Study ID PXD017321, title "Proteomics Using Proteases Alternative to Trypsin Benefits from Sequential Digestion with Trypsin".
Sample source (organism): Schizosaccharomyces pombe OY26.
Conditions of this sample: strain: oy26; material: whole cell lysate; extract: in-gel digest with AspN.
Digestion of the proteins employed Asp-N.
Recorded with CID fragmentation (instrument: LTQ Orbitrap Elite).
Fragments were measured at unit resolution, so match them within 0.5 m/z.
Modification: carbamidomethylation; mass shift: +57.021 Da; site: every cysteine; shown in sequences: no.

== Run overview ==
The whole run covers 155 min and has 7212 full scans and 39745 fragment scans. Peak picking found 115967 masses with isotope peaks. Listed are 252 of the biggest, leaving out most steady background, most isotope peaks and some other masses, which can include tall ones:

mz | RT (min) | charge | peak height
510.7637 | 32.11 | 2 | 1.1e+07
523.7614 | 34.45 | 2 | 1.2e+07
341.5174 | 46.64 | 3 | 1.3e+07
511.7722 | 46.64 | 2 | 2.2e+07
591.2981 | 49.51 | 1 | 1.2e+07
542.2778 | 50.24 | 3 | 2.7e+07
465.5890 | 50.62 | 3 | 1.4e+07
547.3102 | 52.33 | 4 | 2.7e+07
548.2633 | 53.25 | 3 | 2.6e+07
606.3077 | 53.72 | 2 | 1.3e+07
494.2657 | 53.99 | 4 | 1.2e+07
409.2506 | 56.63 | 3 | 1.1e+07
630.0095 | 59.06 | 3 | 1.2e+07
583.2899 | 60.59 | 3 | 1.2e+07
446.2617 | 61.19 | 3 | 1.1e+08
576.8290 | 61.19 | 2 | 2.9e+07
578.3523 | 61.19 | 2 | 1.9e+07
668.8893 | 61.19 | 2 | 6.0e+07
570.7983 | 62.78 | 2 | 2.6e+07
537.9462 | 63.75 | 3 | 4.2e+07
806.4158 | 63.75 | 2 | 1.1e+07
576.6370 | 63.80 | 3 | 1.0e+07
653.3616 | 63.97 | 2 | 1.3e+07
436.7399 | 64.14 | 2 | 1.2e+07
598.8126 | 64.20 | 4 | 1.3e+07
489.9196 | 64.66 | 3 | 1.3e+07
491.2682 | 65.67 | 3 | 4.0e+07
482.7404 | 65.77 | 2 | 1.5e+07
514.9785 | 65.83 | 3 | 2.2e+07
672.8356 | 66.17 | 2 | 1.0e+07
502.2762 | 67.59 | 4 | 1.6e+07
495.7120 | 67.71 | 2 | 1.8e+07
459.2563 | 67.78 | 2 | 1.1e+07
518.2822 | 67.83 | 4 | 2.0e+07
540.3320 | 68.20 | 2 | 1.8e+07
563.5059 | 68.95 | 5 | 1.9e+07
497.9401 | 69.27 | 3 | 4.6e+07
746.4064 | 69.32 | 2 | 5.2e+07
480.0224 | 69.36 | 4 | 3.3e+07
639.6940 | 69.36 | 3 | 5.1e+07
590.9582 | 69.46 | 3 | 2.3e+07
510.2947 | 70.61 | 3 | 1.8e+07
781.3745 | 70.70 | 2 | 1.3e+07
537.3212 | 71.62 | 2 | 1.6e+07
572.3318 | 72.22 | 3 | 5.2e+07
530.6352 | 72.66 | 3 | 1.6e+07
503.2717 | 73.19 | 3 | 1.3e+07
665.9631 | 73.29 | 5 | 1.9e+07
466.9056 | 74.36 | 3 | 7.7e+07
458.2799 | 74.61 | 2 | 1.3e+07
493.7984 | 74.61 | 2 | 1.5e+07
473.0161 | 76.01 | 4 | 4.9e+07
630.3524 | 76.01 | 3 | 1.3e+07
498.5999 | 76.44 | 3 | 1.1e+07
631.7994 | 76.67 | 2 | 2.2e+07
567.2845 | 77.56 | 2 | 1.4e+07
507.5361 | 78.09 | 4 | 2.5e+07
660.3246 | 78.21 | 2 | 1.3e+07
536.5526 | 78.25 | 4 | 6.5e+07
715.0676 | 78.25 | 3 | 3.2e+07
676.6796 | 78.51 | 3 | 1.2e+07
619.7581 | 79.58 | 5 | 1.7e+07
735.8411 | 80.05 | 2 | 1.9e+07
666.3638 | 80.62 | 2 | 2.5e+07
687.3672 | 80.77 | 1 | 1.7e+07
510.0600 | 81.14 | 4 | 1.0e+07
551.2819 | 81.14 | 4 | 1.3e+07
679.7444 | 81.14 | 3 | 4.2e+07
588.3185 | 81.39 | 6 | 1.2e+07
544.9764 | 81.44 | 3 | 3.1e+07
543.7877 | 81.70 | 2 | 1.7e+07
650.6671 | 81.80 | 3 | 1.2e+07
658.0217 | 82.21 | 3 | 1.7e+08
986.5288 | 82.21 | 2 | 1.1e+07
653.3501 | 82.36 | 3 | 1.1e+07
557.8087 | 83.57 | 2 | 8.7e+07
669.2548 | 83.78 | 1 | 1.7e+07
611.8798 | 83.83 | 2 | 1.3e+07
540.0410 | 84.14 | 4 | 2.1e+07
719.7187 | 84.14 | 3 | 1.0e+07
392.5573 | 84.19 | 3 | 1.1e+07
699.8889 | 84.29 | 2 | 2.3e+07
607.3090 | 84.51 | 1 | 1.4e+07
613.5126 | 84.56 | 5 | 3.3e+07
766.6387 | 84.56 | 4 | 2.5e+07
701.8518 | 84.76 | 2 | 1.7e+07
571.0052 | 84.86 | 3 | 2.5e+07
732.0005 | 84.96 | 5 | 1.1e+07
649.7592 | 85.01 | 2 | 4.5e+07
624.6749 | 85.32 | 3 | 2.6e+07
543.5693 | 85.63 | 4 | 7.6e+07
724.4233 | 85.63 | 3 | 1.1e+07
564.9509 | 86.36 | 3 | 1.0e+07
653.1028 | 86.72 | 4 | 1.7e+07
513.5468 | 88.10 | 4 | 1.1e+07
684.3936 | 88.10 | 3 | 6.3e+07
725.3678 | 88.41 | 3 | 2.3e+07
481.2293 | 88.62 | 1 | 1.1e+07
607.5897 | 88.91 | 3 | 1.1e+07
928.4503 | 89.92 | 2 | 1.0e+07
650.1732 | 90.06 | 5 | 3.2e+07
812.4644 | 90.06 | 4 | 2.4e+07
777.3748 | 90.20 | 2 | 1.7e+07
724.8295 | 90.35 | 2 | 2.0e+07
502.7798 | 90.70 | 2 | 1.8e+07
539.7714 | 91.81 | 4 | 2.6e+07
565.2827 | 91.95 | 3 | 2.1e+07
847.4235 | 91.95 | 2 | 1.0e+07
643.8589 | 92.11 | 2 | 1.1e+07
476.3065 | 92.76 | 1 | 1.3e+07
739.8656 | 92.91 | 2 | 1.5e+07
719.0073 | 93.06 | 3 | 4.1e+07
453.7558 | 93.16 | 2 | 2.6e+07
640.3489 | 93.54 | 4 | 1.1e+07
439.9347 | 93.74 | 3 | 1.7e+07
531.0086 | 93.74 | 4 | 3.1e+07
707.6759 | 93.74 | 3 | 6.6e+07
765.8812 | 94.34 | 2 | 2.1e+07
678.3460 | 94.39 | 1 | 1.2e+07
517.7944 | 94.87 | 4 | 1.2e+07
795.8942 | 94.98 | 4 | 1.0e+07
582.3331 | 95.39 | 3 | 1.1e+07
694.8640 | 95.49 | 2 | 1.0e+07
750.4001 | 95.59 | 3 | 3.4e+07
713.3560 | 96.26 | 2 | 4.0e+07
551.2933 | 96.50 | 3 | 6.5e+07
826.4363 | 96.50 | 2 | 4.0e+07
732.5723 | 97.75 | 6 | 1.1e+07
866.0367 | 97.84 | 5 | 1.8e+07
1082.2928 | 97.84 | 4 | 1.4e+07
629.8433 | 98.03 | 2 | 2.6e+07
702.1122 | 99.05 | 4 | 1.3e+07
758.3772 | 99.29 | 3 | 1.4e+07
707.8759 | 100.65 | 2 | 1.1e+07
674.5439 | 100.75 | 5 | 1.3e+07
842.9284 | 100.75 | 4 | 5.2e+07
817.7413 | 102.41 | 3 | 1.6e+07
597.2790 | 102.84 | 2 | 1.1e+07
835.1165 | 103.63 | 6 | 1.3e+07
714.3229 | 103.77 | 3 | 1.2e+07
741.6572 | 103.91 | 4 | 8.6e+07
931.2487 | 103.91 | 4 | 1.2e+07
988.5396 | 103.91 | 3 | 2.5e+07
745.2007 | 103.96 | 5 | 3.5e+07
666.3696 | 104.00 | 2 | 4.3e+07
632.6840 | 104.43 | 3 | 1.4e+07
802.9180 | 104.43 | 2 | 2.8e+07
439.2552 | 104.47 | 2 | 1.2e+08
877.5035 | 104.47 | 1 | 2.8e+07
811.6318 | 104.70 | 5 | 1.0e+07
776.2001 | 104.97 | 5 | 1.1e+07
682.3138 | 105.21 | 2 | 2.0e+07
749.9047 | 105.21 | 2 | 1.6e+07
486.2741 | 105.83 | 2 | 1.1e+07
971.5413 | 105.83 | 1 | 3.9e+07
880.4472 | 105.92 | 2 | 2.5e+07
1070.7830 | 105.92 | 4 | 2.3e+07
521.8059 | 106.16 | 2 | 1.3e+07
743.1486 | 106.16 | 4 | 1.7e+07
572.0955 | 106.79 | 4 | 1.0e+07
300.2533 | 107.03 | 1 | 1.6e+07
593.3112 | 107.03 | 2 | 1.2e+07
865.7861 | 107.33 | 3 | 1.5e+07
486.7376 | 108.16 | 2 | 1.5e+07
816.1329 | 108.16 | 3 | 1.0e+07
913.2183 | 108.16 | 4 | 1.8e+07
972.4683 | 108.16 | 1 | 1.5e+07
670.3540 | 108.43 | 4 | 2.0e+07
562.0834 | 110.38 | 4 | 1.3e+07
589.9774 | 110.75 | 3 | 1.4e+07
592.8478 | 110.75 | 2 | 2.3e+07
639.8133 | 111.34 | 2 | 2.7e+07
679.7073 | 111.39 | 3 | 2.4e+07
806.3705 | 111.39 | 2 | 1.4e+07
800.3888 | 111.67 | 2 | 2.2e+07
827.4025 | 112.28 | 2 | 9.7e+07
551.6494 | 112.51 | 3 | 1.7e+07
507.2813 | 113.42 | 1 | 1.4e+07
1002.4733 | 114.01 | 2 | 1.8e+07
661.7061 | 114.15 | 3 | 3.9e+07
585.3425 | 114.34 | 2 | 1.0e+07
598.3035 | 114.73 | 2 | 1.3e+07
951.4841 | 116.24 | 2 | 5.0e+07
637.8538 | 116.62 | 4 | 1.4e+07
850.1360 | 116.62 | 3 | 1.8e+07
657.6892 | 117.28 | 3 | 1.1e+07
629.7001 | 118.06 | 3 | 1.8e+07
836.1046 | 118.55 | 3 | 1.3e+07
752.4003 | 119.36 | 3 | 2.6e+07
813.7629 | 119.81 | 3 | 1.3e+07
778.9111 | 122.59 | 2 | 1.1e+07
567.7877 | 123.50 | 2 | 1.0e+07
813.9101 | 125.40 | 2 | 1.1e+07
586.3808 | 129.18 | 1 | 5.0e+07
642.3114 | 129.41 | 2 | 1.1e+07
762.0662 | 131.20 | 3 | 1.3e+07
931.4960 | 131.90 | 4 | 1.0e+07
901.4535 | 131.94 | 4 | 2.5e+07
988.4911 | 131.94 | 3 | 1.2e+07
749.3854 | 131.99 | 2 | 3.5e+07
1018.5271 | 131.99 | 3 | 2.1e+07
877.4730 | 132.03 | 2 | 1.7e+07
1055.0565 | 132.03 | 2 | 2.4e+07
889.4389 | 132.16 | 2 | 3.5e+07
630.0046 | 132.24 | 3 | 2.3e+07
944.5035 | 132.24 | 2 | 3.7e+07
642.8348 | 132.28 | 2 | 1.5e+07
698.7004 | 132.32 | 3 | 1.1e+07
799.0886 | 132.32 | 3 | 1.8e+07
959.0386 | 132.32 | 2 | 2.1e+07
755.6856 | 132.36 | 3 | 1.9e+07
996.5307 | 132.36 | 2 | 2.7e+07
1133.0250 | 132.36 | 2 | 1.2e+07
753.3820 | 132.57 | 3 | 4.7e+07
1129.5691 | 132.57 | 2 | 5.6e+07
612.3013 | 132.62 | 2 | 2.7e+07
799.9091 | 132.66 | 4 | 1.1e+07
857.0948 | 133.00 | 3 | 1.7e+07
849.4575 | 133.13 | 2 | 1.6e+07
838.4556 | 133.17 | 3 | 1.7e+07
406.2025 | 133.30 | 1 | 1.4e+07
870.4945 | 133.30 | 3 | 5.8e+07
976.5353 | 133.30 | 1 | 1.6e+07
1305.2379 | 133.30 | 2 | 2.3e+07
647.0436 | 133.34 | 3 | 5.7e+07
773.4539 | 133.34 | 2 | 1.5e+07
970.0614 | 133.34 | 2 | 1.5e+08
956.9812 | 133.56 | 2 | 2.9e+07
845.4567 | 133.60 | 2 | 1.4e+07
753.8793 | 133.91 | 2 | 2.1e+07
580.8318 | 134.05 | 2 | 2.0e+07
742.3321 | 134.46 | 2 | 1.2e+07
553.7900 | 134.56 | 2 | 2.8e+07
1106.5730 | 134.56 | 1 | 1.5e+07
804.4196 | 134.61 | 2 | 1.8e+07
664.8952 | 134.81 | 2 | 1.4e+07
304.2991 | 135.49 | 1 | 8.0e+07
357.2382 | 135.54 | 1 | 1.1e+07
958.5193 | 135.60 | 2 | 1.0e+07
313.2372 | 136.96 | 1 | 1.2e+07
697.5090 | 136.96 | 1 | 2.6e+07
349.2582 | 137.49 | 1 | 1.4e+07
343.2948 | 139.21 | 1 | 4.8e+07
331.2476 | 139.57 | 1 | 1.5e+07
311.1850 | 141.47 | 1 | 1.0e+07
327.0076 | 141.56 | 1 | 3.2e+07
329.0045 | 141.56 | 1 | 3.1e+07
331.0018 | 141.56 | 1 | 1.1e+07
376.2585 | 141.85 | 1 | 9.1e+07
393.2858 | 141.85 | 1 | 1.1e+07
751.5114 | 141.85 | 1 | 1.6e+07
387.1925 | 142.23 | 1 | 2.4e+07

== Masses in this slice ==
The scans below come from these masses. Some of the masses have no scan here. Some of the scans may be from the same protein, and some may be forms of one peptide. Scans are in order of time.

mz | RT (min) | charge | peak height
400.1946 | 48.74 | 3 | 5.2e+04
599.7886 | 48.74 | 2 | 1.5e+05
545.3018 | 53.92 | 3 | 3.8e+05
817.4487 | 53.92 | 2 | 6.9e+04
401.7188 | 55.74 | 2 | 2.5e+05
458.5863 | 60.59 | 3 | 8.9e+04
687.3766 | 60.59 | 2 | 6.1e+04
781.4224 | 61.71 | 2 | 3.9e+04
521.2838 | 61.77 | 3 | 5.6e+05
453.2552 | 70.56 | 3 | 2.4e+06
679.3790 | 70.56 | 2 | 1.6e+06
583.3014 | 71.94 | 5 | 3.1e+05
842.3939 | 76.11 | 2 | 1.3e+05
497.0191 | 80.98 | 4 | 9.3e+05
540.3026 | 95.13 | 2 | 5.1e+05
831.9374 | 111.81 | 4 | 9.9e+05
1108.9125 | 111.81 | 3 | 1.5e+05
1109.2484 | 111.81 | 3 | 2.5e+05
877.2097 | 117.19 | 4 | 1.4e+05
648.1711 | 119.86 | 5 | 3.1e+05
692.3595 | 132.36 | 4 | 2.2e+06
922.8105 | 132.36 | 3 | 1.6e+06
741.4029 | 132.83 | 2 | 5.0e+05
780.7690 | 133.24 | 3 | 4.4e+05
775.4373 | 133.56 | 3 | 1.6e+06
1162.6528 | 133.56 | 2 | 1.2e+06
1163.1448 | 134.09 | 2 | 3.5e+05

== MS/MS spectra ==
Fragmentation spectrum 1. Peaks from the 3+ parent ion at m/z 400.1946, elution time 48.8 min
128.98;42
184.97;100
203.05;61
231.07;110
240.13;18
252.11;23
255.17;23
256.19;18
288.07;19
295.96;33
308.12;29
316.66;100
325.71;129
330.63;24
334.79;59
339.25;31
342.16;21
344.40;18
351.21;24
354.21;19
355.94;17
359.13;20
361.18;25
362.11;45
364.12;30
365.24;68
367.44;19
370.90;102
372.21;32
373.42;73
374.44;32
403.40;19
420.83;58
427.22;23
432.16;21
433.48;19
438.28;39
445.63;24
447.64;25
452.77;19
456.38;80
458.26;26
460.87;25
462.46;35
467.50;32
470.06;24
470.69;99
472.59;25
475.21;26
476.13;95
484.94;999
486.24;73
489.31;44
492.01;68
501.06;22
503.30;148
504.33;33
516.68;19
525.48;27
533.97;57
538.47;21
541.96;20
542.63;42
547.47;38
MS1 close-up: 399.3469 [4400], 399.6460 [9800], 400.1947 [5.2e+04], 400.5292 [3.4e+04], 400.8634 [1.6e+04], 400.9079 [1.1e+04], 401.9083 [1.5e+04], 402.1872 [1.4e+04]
Best match: DDGAHSINEKL 0.99
Protein: Cys-Gly metallodipeptidase dug1 (dug1, Q9P6I2)
Identified fragments: 231.07 is b2 | 359.13 is b4 | 470.69 is b9(2+) | 484.94 is y9(2+) | 503.30 is y4 | 504.33 is y4 M+1

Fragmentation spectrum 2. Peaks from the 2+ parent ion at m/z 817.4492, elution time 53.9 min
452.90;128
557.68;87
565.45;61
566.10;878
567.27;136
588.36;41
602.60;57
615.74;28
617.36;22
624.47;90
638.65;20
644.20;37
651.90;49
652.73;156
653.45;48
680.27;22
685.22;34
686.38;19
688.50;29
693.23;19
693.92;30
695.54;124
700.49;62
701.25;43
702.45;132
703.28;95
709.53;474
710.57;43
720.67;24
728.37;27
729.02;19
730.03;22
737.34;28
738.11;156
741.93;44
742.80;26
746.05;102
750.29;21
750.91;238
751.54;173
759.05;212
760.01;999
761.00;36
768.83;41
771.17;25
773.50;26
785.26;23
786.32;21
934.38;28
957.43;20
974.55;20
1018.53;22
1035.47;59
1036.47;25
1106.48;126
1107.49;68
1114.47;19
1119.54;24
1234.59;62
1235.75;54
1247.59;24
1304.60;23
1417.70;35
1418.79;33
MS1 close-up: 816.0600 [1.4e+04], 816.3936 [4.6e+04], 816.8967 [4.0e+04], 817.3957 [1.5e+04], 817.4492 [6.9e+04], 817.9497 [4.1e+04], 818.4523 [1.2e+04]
Best match: DVGKKATERVYGITP 0.99
Protein: Cys-Gly metallodipeptidase dug1 (dug1, Q9P6I2)
Identified fragments: 624.47 is b11(2+) | 652.73 is b12(2+) | 709.53 is b13(2+) | 750.91 is y14-H2O(2+) or b14-H2O(2+) | 760.01 is y14(2+) or b14(2+) | 934.38 is y8 | 1018.53 is y9-NH3 | 1035.47 is y9 | 1036.47 is y9 M+1 | 1106.48 is y10 | 1107.49 is y10 M+1 | 1234.59 is y11 | 1235.75 is y11 M+1 | 1247.59 is b11 | 1304.60 is b12 | 1417.70 is b13 | 1418.79 is b13 M+1

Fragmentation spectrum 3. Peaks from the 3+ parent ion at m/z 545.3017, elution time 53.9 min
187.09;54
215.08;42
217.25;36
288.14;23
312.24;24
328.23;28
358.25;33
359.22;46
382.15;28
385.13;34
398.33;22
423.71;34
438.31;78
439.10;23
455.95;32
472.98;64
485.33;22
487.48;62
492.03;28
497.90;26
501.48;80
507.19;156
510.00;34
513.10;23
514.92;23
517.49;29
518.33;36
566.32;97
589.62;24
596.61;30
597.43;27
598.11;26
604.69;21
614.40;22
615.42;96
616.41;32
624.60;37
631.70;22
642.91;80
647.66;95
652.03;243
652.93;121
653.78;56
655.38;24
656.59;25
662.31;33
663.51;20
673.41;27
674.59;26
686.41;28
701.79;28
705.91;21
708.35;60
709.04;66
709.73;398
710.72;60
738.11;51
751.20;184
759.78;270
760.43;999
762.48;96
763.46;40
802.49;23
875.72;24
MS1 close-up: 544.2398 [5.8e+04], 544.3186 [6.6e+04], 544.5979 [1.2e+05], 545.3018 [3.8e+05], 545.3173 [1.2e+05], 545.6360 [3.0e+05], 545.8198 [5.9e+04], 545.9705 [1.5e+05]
Best match: DVGKKATERVYGITP 0.90
Protein: Cys-Gly metallodipeptidase dug1 (dug1, Q9P6I2)
Identified fragments: 187.09 is a2 | 215.08 is b2 | 217.25 is y2 | 507.19 is y14(3+) or b14(3+) | 518.33 is y9(2+) | 615.42 is b11-H2O(2+) | 709.73 is b13(2+) | 751.20 is b14-H2O(2+) or y14-H2O(2+) | 759.78 is b14(2+) or y14(2+)

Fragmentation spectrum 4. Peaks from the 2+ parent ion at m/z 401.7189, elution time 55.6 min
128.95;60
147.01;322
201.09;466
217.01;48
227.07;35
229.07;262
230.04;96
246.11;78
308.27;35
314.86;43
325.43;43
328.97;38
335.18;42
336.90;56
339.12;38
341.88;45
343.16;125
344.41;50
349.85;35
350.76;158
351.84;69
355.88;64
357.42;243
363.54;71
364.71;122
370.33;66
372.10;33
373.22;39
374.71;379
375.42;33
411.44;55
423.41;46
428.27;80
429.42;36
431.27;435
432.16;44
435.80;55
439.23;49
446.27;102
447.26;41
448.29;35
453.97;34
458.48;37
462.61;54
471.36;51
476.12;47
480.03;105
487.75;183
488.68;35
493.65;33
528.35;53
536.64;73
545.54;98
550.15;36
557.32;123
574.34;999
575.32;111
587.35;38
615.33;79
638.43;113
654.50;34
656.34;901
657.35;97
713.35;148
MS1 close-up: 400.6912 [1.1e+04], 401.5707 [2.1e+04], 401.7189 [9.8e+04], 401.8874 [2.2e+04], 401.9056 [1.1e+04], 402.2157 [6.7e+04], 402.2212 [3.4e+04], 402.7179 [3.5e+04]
Best match: DLKEAVGA 0.90
Protein: Cys-Gly metallodipeptidase dug1 (dug1, Q9P6I2)
Identified fragments: 147.01 is y2 | 201.09 is a2 | 229.07 is b2 | 246.11 is y3 | 339.12 is b3-H2O | 428.27 is y5-H2O | 446.27 is y5 | 447.26 is y5 M+1 | 557.32 is b5 | 574.34 is y6 | 575.32 is y6 M+1 | 656.34 is b6 | 657.35 is b6 M+1 | 713.35 is b7

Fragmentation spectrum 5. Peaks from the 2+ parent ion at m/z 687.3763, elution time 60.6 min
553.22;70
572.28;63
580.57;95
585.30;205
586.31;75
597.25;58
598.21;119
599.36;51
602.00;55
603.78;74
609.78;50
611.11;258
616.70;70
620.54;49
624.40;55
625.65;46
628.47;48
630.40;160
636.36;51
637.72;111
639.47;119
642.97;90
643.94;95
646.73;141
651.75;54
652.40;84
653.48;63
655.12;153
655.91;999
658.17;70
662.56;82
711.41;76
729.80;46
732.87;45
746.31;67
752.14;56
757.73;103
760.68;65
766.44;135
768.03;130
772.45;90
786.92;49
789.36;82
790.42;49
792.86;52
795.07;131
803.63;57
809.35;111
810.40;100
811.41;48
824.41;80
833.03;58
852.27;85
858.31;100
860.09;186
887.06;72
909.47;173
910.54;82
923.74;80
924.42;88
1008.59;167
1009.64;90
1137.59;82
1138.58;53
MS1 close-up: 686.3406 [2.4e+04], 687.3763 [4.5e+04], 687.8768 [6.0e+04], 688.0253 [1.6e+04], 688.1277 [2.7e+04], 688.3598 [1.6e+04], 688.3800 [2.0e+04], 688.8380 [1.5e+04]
Best match: DVTLRPKVVEM[Oxidation]A 0.90
Protein: Cys-Gly metallodipeptidase dug1 (dug1, Q9P6I2)
Identified fragments: 580.57 is y10(2+) | 585.30 is b5 | 586.31 is b5 M+1 | 789.36 is y7 | 790.42 is y7 M+1 | 909.47 is b8 | 910.54 is b8 M+1 | 1008.59 is b9 | 1009.64 is b9 M+1 | 1137.59 is b10 | 1138.58 is b10 M+1

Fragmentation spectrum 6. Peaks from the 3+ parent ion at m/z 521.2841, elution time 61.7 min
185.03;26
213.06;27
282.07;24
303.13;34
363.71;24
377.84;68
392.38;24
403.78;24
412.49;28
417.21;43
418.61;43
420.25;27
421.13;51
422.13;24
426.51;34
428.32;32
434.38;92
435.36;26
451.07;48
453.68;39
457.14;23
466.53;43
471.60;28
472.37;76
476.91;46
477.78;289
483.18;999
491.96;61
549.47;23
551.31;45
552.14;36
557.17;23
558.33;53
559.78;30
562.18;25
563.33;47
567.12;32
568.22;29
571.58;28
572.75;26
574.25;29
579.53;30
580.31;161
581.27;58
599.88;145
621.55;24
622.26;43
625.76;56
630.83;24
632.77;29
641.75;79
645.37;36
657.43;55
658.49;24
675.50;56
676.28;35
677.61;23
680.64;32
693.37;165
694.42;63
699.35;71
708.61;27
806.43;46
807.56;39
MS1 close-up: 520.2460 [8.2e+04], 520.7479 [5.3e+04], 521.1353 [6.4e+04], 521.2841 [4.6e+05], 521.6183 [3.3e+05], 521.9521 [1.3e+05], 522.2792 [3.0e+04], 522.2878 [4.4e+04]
Best match: DPSKKTVLIYNHF 0.99
Protein: Cys-Gly metallodipeptidase dug1 (dug1, Q9P6I2)
Identified fragments: 213.06 is b2 | 303.13 is y2 | 417.21 is y3 | 428.32 is b4 | 483.18 is y12(3+) or b9-H2O(2+) | 580.31 is y4 | 581.27 is y4 M+1 | 657.43 is b6 | 658.49 is b6 M+1 | 693.37 is y5 | 694.42 is y5 M+1 | 806.43 is y6

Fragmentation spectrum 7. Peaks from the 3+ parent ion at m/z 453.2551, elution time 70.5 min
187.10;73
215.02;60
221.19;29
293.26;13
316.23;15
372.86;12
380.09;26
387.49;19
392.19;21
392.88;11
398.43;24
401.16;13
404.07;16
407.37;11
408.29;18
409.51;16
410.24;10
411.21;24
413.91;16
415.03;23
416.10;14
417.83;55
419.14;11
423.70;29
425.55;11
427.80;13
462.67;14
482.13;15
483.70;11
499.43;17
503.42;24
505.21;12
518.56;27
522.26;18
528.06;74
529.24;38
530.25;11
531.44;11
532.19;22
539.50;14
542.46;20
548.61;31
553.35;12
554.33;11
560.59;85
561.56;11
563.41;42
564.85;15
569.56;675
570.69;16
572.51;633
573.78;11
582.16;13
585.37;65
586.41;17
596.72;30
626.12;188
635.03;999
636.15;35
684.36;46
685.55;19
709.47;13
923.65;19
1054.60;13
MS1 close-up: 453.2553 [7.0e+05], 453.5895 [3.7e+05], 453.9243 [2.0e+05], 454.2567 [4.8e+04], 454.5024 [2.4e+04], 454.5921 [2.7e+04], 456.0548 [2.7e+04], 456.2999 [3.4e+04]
Best match: DVTLRPKVVEMA 0.99
Protein: Cys-Gly metallodipeptidase dug1 (dug1, Q9P6I2)
Identified fragments: 187.10 is a2 | 215.02 is b2 | 221.19 is y2 | 411.21 is b4-H2O | 415.03 is y11(3+) | 560.59 is b10-H2O(2+) | 563.41 is y10-H2O(2+) | 569.56 is b10(2+) | 572.51 is y10(2+) | 585.37 is b5 | 586.41 is b5 M+1 | 626.12 is b11-H2O(2+) | 635.03 is b11(2+)

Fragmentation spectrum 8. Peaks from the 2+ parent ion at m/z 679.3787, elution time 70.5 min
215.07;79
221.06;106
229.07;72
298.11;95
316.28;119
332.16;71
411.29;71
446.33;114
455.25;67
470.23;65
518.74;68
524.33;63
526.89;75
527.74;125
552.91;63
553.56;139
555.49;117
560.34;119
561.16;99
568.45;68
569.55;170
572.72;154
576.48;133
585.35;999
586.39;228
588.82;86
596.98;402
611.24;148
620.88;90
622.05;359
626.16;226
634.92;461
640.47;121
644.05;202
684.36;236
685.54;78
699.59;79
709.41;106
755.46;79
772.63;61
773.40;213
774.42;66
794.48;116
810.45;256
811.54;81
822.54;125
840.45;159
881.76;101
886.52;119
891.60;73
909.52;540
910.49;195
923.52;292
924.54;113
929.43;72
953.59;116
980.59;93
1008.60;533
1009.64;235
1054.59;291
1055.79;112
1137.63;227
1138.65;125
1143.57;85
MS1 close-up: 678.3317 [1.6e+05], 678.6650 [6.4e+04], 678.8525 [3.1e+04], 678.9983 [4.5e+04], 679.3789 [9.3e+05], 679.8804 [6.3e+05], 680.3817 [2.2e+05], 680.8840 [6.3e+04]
Same neutral mass as scan 7, at another charge and at about the same time. Recurring here: scan 7's b2, b5, b11(2+) and y2.
Best match: DVTLRPKVVEMA 0.99
Protein: Cys-Gly metallodipeptidase dug1 (dug1, Q9P6I2)
Identified fragments: 215.07 is b2 | 221.06 is y2 | 298.11 is b3-H2O | 332.16 is y3-H2O | 411.29 is b4-H2O | 455.25 is b8(2+) | 568.45 is b5-NH3 | 585.35 is b5 | 586.39 is b5 M+1 | 622.05 is y11(2+) | 634.92 is b11(2+) | 755.46 is y7-H2O | 773.40 is y7 | 774.42 is y7 M+1 | 810.45 is b7 | 811.54 is b7 M+1 | 891.60 is b8-H2O | 909.52 is b8 | 910.49 is b8 M+1 | 929.43 is y8 | 980.59 is a9 | 1008.60 is b9 | 1009.64 is b9 M+1 | 1137.63 is b10 | 1138.65 is b10 M+1 | 1143.57 is y10

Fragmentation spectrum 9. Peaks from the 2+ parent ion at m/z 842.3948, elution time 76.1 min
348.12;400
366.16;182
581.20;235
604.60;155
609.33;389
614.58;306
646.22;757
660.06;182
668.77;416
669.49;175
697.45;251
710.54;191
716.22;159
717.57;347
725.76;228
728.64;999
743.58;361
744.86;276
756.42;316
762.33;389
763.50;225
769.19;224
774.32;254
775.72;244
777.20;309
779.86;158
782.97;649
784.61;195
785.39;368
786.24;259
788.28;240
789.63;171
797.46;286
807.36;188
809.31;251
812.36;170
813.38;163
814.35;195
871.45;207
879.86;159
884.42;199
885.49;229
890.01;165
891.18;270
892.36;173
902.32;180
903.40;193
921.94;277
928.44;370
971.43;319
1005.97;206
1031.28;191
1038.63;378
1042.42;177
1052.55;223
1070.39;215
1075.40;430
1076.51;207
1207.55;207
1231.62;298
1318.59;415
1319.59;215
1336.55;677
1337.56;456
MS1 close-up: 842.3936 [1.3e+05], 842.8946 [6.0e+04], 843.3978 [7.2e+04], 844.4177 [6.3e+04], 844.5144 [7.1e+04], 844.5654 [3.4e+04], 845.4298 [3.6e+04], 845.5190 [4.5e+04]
Best match: DLHSGVFGGTVHEPMT 0.99
Protein: Cys-Gly metallodipeptidase dug1 (dug1, Q9P6I2)
Identified fragments: 348.12 is y3 | 366.16 is b3 | 609.33 is b6 | 660.06 is y13(2+) or b13-H2O(2+) | 668.77 is b13(2+) | 717.57 is b14(2+) | 728.64 is y14(2+) | 756.42 is b7 | 782.97 is b15(2+) | 814.35 is y7 | 871.45 is y8 | 928.44 is y9 | 971.43 is b10 | 1052.55 is b11-H2O | 1070.39 is b11 | 1075.40 is y10 | 1076.51 is y10 M+1 | 1207.55 is b12 | 1231.62 is y12 | 1318.59 is y13 | 1319.59 is y13 M+1 | 1336.55 is b13 | 1337.56 is b13 M+1

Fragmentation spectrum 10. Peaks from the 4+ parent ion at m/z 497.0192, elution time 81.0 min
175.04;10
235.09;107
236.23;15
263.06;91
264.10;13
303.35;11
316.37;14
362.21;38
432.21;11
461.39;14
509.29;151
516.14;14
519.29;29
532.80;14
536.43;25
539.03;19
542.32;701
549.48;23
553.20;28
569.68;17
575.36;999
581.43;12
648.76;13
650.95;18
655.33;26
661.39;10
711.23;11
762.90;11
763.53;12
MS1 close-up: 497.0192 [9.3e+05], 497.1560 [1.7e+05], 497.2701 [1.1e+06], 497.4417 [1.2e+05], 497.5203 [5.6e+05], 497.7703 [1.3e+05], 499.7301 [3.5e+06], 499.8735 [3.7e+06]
Best match: DFVVSEFTKLGAKMEKR 0.99
Protein: Cys-Gly metallodipeptidase dug1 (dug1, Q9P6I2)
Identified fragments: 235.09 is a2 | 263.06 is b2 | 362.21 is b3 | 509.29 is y13(3+) | 542.32 is y14(3+) | 655.33 is y11(2+)

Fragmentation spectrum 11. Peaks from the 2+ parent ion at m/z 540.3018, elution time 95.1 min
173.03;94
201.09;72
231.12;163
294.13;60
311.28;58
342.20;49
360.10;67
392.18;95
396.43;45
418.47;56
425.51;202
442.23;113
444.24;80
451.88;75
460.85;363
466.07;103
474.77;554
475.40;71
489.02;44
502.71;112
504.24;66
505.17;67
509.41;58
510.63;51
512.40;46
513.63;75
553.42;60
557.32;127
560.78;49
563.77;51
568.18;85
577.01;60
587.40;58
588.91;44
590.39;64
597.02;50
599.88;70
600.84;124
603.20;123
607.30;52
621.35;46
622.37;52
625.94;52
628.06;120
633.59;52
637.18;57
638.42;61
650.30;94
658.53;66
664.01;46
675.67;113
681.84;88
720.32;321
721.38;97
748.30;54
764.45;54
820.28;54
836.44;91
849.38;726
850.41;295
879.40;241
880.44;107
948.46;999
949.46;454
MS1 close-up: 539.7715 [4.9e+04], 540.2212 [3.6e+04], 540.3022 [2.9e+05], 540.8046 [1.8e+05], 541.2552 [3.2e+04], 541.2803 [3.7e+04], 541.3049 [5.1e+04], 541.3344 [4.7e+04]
Best match: SLDKLYEVI 0.99
Protein: Cys-Gly metallodipeptidase dug1 (dug1, Q9P6I2)
Identified fragments: 173.03 is a2 | 201.09 is b2 | 231.12 is y2 | 342.20 is y3-H2O | 360.10 is y3 | 444.24 is b4 | 474.77 is b8(2+) | 505.17 is y4-H2O | 557.32 is b5 | 720.32 is b6 | 721.38 is b6 M+1 | 764.45 is y6 | 849.38 is b7 | 850.41 is b7 M+1 | 879.40 is y7 | 880.44 is y7 M+1 | 948.46 is b8 | 949.46 is b8 M+1

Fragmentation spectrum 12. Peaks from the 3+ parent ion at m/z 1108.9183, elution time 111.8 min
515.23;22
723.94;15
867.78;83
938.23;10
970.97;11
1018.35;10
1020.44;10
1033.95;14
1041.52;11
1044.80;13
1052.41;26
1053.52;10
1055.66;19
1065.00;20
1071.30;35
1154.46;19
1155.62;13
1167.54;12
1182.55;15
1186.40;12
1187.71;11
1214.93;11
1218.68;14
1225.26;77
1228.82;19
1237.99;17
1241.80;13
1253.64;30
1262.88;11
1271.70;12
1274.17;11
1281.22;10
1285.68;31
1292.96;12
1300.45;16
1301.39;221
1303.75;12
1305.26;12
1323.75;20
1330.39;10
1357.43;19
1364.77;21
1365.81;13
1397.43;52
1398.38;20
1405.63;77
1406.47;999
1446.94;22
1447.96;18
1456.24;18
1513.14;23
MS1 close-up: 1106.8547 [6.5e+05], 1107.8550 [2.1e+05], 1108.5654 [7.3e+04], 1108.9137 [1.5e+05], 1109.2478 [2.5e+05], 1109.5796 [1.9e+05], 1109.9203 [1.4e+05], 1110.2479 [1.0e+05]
Best match: DGQDVPLPPIVLGQYGNDPSKKTVLIYNHF 0.90
Protein: Cys-Gly metallodipeptidase dug1 (dug1, Q9P6I2)
Identified fragments: 515.23 is b5 | 867.78 is y23(3+) | 1405.63 is y25(2+) | 1513.14 is y27(2+)

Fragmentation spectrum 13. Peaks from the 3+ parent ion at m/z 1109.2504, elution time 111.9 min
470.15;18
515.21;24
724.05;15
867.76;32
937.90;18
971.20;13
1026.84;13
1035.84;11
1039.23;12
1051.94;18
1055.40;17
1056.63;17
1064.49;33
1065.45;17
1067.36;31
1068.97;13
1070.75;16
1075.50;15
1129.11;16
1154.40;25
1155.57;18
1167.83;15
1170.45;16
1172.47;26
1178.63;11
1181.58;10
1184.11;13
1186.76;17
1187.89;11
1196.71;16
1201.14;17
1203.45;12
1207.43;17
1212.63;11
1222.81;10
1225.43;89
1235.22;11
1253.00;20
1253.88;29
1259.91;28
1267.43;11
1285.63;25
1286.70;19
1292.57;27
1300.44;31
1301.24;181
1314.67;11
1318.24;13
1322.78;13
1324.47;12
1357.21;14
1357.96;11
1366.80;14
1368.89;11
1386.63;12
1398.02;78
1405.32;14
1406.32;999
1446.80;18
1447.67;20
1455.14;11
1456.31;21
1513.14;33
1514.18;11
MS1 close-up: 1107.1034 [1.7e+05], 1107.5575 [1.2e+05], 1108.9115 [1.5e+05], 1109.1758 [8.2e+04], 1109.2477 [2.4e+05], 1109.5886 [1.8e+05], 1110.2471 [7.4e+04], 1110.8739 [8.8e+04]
Best match: DGQDVPLPPIVLGQYGNDPSKKTVLIYNHF picked at isotope +1 0.80; or other 0.20
Protein: Cys-Gly metallodipeptidase dug1 (dug1, Q9P6I2), if the peptide is right
Identified fragments: 515.21 is b5 | 867.76 is y23(3+) | 1513.14 is y27(2+)

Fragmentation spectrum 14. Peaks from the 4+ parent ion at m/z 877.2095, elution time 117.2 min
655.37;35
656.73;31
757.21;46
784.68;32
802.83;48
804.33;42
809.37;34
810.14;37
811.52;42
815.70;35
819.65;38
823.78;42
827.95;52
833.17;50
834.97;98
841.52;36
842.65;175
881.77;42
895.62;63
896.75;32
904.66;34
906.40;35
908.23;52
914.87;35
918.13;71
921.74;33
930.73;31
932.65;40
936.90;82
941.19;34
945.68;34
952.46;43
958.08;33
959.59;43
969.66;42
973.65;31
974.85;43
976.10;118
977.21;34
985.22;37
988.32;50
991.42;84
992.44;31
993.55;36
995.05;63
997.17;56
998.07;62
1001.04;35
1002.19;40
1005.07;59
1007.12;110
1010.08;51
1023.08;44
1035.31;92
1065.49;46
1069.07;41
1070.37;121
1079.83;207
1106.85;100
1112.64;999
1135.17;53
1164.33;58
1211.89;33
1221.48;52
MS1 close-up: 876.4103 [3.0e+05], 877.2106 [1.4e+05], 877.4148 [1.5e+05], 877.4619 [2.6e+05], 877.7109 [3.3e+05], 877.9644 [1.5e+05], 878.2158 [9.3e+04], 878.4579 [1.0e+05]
Best match: unassigned

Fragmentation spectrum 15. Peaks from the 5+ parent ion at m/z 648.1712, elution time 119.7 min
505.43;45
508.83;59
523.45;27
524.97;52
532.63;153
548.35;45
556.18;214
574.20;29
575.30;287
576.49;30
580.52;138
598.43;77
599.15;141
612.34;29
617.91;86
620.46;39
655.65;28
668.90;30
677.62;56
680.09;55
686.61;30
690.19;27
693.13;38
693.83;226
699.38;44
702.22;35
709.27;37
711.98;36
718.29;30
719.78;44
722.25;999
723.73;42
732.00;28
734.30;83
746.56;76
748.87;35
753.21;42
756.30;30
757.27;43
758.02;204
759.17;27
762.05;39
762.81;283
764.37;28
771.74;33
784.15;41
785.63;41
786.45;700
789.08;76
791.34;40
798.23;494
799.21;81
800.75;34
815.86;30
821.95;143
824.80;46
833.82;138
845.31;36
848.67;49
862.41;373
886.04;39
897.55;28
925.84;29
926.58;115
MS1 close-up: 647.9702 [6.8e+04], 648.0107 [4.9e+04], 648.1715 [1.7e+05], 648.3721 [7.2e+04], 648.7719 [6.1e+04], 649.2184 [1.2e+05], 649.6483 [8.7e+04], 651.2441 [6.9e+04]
Best match: unidentified

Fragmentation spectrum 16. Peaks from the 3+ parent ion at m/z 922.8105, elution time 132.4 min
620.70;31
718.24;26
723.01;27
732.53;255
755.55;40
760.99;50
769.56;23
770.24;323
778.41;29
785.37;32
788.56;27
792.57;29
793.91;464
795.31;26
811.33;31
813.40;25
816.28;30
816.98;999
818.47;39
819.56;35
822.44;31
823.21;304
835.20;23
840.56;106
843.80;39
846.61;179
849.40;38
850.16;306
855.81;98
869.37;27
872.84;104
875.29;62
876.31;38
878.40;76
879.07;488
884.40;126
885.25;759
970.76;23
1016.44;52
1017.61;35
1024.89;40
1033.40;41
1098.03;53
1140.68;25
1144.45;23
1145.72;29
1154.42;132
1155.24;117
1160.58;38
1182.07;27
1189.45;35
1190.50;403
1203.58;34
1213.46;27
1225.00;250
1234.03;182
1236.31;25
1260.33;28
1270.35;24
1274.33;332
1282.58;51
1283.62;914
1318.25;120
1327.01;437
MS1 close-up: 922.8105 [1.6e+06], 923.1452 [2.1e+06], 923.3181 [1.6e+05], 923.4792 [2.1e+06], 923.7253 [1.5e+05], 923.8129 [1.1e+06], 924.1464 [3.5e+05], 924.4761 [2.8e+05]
Best match: DLDNFLKGIKLFCTYVHELASVSP 0.90
Protein: Cys-Gly metallodipeptidase dug1 (dug1, Q9P6I2)
Identified fragments: 718.24 is b6 | 755.55 is y13(2+) | 846.61 is b7 | 855.81 is b22(3+) | 1154.42 is b19(2+)

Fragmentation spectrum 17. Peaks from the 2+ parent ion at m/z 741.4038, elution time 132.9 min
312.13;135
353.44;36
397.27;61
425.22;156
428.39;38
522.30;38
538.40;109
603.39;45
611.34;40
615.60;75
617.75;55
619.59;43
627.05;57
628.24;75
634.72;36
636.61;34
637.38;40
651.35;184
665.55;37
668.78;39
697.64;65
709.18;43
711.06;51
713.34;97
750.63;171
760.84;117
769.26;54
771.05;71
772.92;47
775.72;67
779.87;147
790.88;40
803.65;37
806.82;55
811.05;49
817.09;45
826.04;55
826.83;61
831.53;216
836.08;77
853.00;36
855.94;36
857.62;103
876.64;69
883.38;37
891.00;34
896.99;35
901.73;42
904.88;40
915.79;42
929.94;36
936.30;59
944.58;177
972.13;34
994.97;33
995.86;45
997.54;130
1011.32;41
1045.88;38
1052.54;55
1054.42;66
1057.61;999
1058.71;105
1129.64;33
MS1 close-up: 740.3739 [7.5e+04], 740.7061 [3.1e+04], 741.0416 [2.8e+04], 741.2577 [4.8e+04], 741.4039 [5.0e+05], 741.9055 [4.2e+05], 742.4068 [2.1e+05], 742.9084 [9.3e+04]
Best match: DVPLPPIVLGQYGN 0.99
Protein: Cys-Gly metallodipeptidase dug1 (dug1, Q9P6I2)
Identified fragments: 312.13 is b3 | 397.27 is a4 | 425.22 is b4 | 522.30 is b5 | 538.40 is y5 | 651.35 is y6 | 831.53 is b8 | 944.58 is b9 | 1057.61 is y10 | 1058.71 is y10 M+1 | 1129.64 is b11

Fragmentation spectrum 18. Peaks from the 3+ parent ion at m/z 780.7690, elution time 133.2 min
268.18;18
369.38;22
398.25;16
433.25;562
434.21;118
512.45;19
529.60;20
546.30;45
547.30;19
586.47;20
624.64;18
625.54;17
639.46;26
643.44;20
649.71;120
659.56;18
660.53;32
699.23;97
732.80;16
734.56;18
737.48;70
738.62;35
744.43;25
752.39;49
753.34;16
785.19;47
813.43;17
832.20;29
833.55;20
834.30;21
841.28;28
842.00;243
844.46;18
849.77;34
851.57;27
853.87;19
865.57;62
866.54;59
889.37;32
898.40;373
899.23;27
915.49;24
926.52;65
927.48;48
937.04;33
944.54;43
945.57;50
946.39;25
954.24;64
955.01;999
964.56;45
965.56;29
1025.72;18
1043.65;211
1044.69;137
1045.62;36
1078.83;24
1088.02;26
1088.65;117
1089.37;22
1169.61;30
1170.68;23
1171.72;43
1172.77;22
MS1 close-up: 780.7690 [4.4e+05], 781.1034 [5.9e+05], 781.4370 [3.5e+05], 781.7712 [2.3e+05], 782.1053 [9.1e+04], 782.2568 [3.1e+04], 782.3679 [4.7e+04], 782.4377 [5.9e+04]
Best match: DLVAIMSTLVKPNGEILIPGIM[Oxidation] 0.90
Protein: Cys-Gly metallodipeptidase dug1 (dug1, Q9P6I2)
Identified fragments: 433.25 is y4 | 434.21 is y4 M+1 | 546.30 is y5 | 547.30 is y5 M+1 | 643.44 is b6 | 649.71 is y12(2+) | 699.23 is y13(2+) | 785.19 is b15(2+) | 898.40 is b17(2+) | 926.52 is b9-H2O | 927.48 is b9-H2O M+1 | 944.54 is b9 | 945.57 is b18-H2O(2+) | 955.01 is b18(2+) | 1043.65 is b10 | 1044.69 is b10 M+1 | 1169.61 is y11 | 1170.68 is y11 M+1 | 1171.72 is b11 | 1172.77 is b11 M+1

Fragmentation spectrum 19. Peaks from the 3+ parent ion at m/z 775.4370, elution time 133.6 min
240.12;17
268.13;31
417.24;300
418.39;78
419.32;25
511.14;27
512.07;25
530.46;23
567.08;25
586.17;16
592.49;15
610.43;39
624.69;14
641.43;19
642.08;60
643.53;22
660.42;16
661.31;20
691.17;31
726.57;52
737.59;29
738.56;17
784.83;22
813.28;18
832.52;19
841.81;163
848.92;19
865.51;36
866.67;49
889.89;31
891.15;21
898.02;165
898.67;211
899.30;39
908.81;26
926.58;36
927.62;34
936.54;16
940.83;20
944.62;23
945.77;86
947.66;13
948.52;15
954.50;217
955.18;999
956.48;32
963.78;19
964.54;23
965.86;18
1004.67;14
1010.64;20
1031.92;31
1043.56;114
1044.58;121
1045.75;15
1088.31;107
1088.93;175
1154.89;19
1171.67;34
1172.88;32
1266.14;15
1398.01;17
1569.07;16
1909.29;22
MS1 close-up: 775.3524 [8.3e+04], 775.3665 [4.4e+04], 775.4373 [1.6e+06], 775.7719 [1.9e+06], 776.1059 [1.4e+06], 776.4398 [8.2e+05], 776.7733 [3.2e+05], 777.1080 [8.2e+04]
Relative to scan 18, this peptide measures about 16.00 Da lighter. The peaks in common include scan 18's b9, b10, b11 and b15(2+). Shifted by that mass, divided by the ion's charge: that scan's y4 to 417.24, y5 to 530.46, y13(2+) to 691.17.
Best match: DLVAIMSTLVKPNGEILIPGIM 0.99
Protein: Cys-Gly metallodipeptidase dug1 (dug1, Q9P6I2)
Identified fragments: 417.24 is y4 | 418.39 is y4 M+1 | 530.46 is y5 | 691.17 is y13(2+) | 784.83 is b15(2+) | 841.81 is y16(2+) or b16(2+) | 898.02 is b17(2+) or y17-H2O(2+) | 926.58 is b9-H2O | 944.62 is b9 | 945.77 is b18-H2O(2+) | 954.50 is b18(2+) or y18-H2O(2+) | 1031.92 is b20(2+) | 1043.56 is b10 | 1088.31 is b21(2+) | 1171.67 is b11

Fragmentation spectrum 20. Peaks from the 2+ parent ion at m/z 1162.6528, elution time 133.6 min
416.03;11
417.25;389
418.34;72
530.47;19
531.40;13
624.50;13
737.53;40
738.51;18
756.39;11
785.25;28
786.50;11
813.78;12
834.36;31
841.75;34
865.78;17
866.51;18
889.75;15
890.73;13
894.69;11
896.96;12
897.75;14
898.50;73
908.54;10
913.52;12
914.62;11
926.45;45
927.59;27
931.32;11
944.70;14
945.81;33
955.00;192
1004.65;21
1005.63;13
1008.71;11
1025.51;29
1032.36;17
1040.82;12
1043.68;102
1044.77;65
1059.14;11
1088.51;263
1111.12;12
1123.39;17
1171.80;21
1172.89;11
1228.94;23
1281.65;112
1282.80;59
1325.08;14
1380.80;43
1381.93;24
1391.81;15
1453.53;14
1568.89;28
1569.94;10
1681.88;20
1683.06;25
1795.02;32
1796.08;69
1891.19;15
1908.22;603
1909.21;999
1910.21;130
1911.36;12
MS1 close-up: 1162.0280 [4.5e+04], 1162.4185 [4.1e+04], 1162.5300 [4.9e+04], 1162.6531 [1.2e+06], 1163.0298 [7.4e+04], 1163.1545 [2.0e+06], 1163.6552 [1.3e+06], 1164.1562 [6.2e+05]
Same neutral mass as scan 19, in a different charge state and at about the same time. Recurring here: scan 19's b10, b11, b21(2+) and y4.
Best match: DLVAIMSTLVKPNGEILIPGIM 0.90
Protein: Cys-Gly metallodipeptidase dug1 (dug1, Q9P6I2)
Identified fragments: 417.25 is y4 | 418.34 is y4 M+1 | 926.45 is b9-H2O | 927.59 is b9-H2O M+1 | 1025.51 is b10-H2O | 1043.68 is b10 | 1044.77 is b10 M+1 | 1088.51 is b21(2+) | 1171.80 is b11 | 1172.89 is b11 M+1 | 1281.65 is y12 | 1282.80 is y12 M+1 | 1380.80 is y13 | 1381.93 is y13 M+1 | 1568.89 is b15 | 1569.94 is b15 M+1 | 1796.08 is y17-NH3 | 1908.22 is b18

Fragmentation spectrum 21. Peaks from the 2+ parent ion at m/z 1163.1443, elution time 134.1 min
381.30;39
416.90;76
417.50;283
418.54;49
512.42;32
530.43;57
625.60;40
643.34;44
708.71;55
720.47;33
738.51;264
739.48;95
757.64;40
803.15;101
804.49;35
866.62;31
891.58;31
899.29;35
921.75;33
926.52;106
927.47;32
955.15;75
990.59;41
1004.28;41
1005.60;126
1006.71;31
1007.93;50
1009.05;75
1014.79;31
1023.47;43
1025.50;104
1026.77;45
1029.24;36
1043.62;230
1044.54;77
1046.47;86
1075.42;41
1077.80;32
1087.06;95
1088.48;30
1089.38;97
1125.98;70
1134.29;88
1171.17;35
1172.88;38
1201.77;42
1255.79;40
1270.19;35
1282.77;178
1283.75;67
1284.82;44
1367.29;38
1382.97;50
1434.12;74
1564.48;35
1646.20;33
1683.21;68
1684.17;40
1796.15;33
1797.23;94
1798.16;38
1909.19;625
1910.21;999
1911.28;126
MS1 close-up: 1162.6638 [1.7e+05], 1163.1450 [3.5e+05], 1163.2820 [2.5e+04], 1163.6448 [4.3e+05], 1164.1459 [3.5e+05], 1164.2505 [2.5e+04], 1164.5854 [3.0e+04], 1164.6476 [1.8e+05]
Best match: DLVAIMSTLVKPN[Deamidated]GEILIPGIM 0.45; or other 0.55
Protein: Cys-Gly metallodipeptidase dug1 (dug1, Q9P6I2), if the peptide is right
Identified fragments: 381.30 is b4-H2O | 417.50 is y4 | 418.54 is y4 M+1 | 530.43 is y5 | 738.51 is y7-H2O | 739.48 is y7-H2O M+1 | 926.52 is b9-H2O | 927.47 is b9-H2O M+1 | 1025.50 is b10-H2O | 1043.62 is b10 | 1044.54 is b10 M+1 | 1282.77 is y12 | 1283.75 is y12 M+1 | 1797.23 is y17-NH3 | 1798.16 is y17-NH3 M+1 | 1909.19 is b18 | 1910.21 is y18-NH3 | 1911.28 is y18-NH3 M+1

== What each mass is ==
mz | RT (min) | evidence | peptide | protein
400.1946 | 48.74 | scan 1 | DDGAHSINEKL | dug1
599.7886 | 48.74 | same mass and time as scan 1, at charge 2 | DDGAHSINEKL | dug1
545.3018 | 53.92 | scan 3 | DVGKKATERVYGITP | dug1
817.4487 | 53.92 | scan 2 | DVGKKATERVYGITP | dug1
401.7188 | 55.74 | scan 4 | DLKEAVGA | dug1
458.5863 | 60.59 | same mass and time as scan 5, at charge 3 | DVTLRPKVVEM[Oxidation]A | dug1
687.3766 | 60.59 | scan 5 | DVTLRPKVVEM[Oxidation]A | dug1
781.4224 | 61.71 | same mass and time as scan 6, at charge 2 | DPSKKTVLIYNHF | dug1
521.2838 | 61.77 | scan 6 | DPSKKTVLIYNHF | dug1
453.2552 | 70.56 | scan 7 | DVTLRPKVVEMA | dug1
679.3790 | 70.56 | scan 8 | DVTLRPKVVEMA | dug1
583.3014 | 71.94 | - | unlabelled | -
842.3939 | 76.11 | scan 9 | DLHSGVFGGTVHEPMT | dug1
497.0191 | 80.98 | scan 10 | DFVVSEFTKLGAKMEKR | dug1
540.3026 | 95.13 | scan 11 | SLDKLYEVI | dug1
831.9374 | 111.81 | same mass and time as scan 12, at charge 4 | DGQDVPLPPIVLGQYGNDPSKKTVLIYNHF | dug1
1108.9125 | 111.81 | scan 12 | DGQDVPLPPIVLGQYGNDPSKKTVLIYNHF | dug1
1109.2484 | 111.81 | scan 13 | DGQDVPLPPIVLGQYGNDPSKKTVLIYNHF picked at isotope +1 (uncertain) | dug1, if the peptide is right
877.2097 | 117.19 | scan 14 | unlabelled | -
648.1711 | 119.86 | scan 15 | unlabelled | -
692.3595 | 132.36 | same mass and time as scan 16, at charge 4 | DLDNFLKGIKLFCTYVHELASVSP | dug1
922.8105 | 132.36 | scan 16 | DLDNFLKGIKLFCTYVHELASVSP | dug1
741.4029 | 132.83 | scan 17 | DVPLPPIVLGQYGN | dug1
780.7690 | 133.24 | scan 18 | DLVAIMSTLVKPNGEILIPGIM[Oxidation] | dug1
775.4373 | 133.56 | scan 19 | DLVAIMSTLVKPNGEILIPGIM | dug1
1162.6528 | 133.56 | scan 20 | DLVAIMSTLVKPNGEILIPGIM | dug1
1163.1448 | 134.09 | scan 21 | DLVAIMSTLVKPN[Deamidated]GEILIPGIM (only a guess) | dug1, if the peptide is right

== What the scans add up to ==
- Scans 1, 2, 3, 4, 5, 6, 7, 8, 9, 10, 11, 12, 16, 17, 18, 19 and 20: 12 peptides of Cys-Gly metallodipeptidase dug1 (dug1, Q9P6I2). These scans cover residues 4-12, 35-63, 71-100, 227-264, 287-294, 396-410 and 442-476 of its 476 residues. Scans 13 and 21 may belong here too.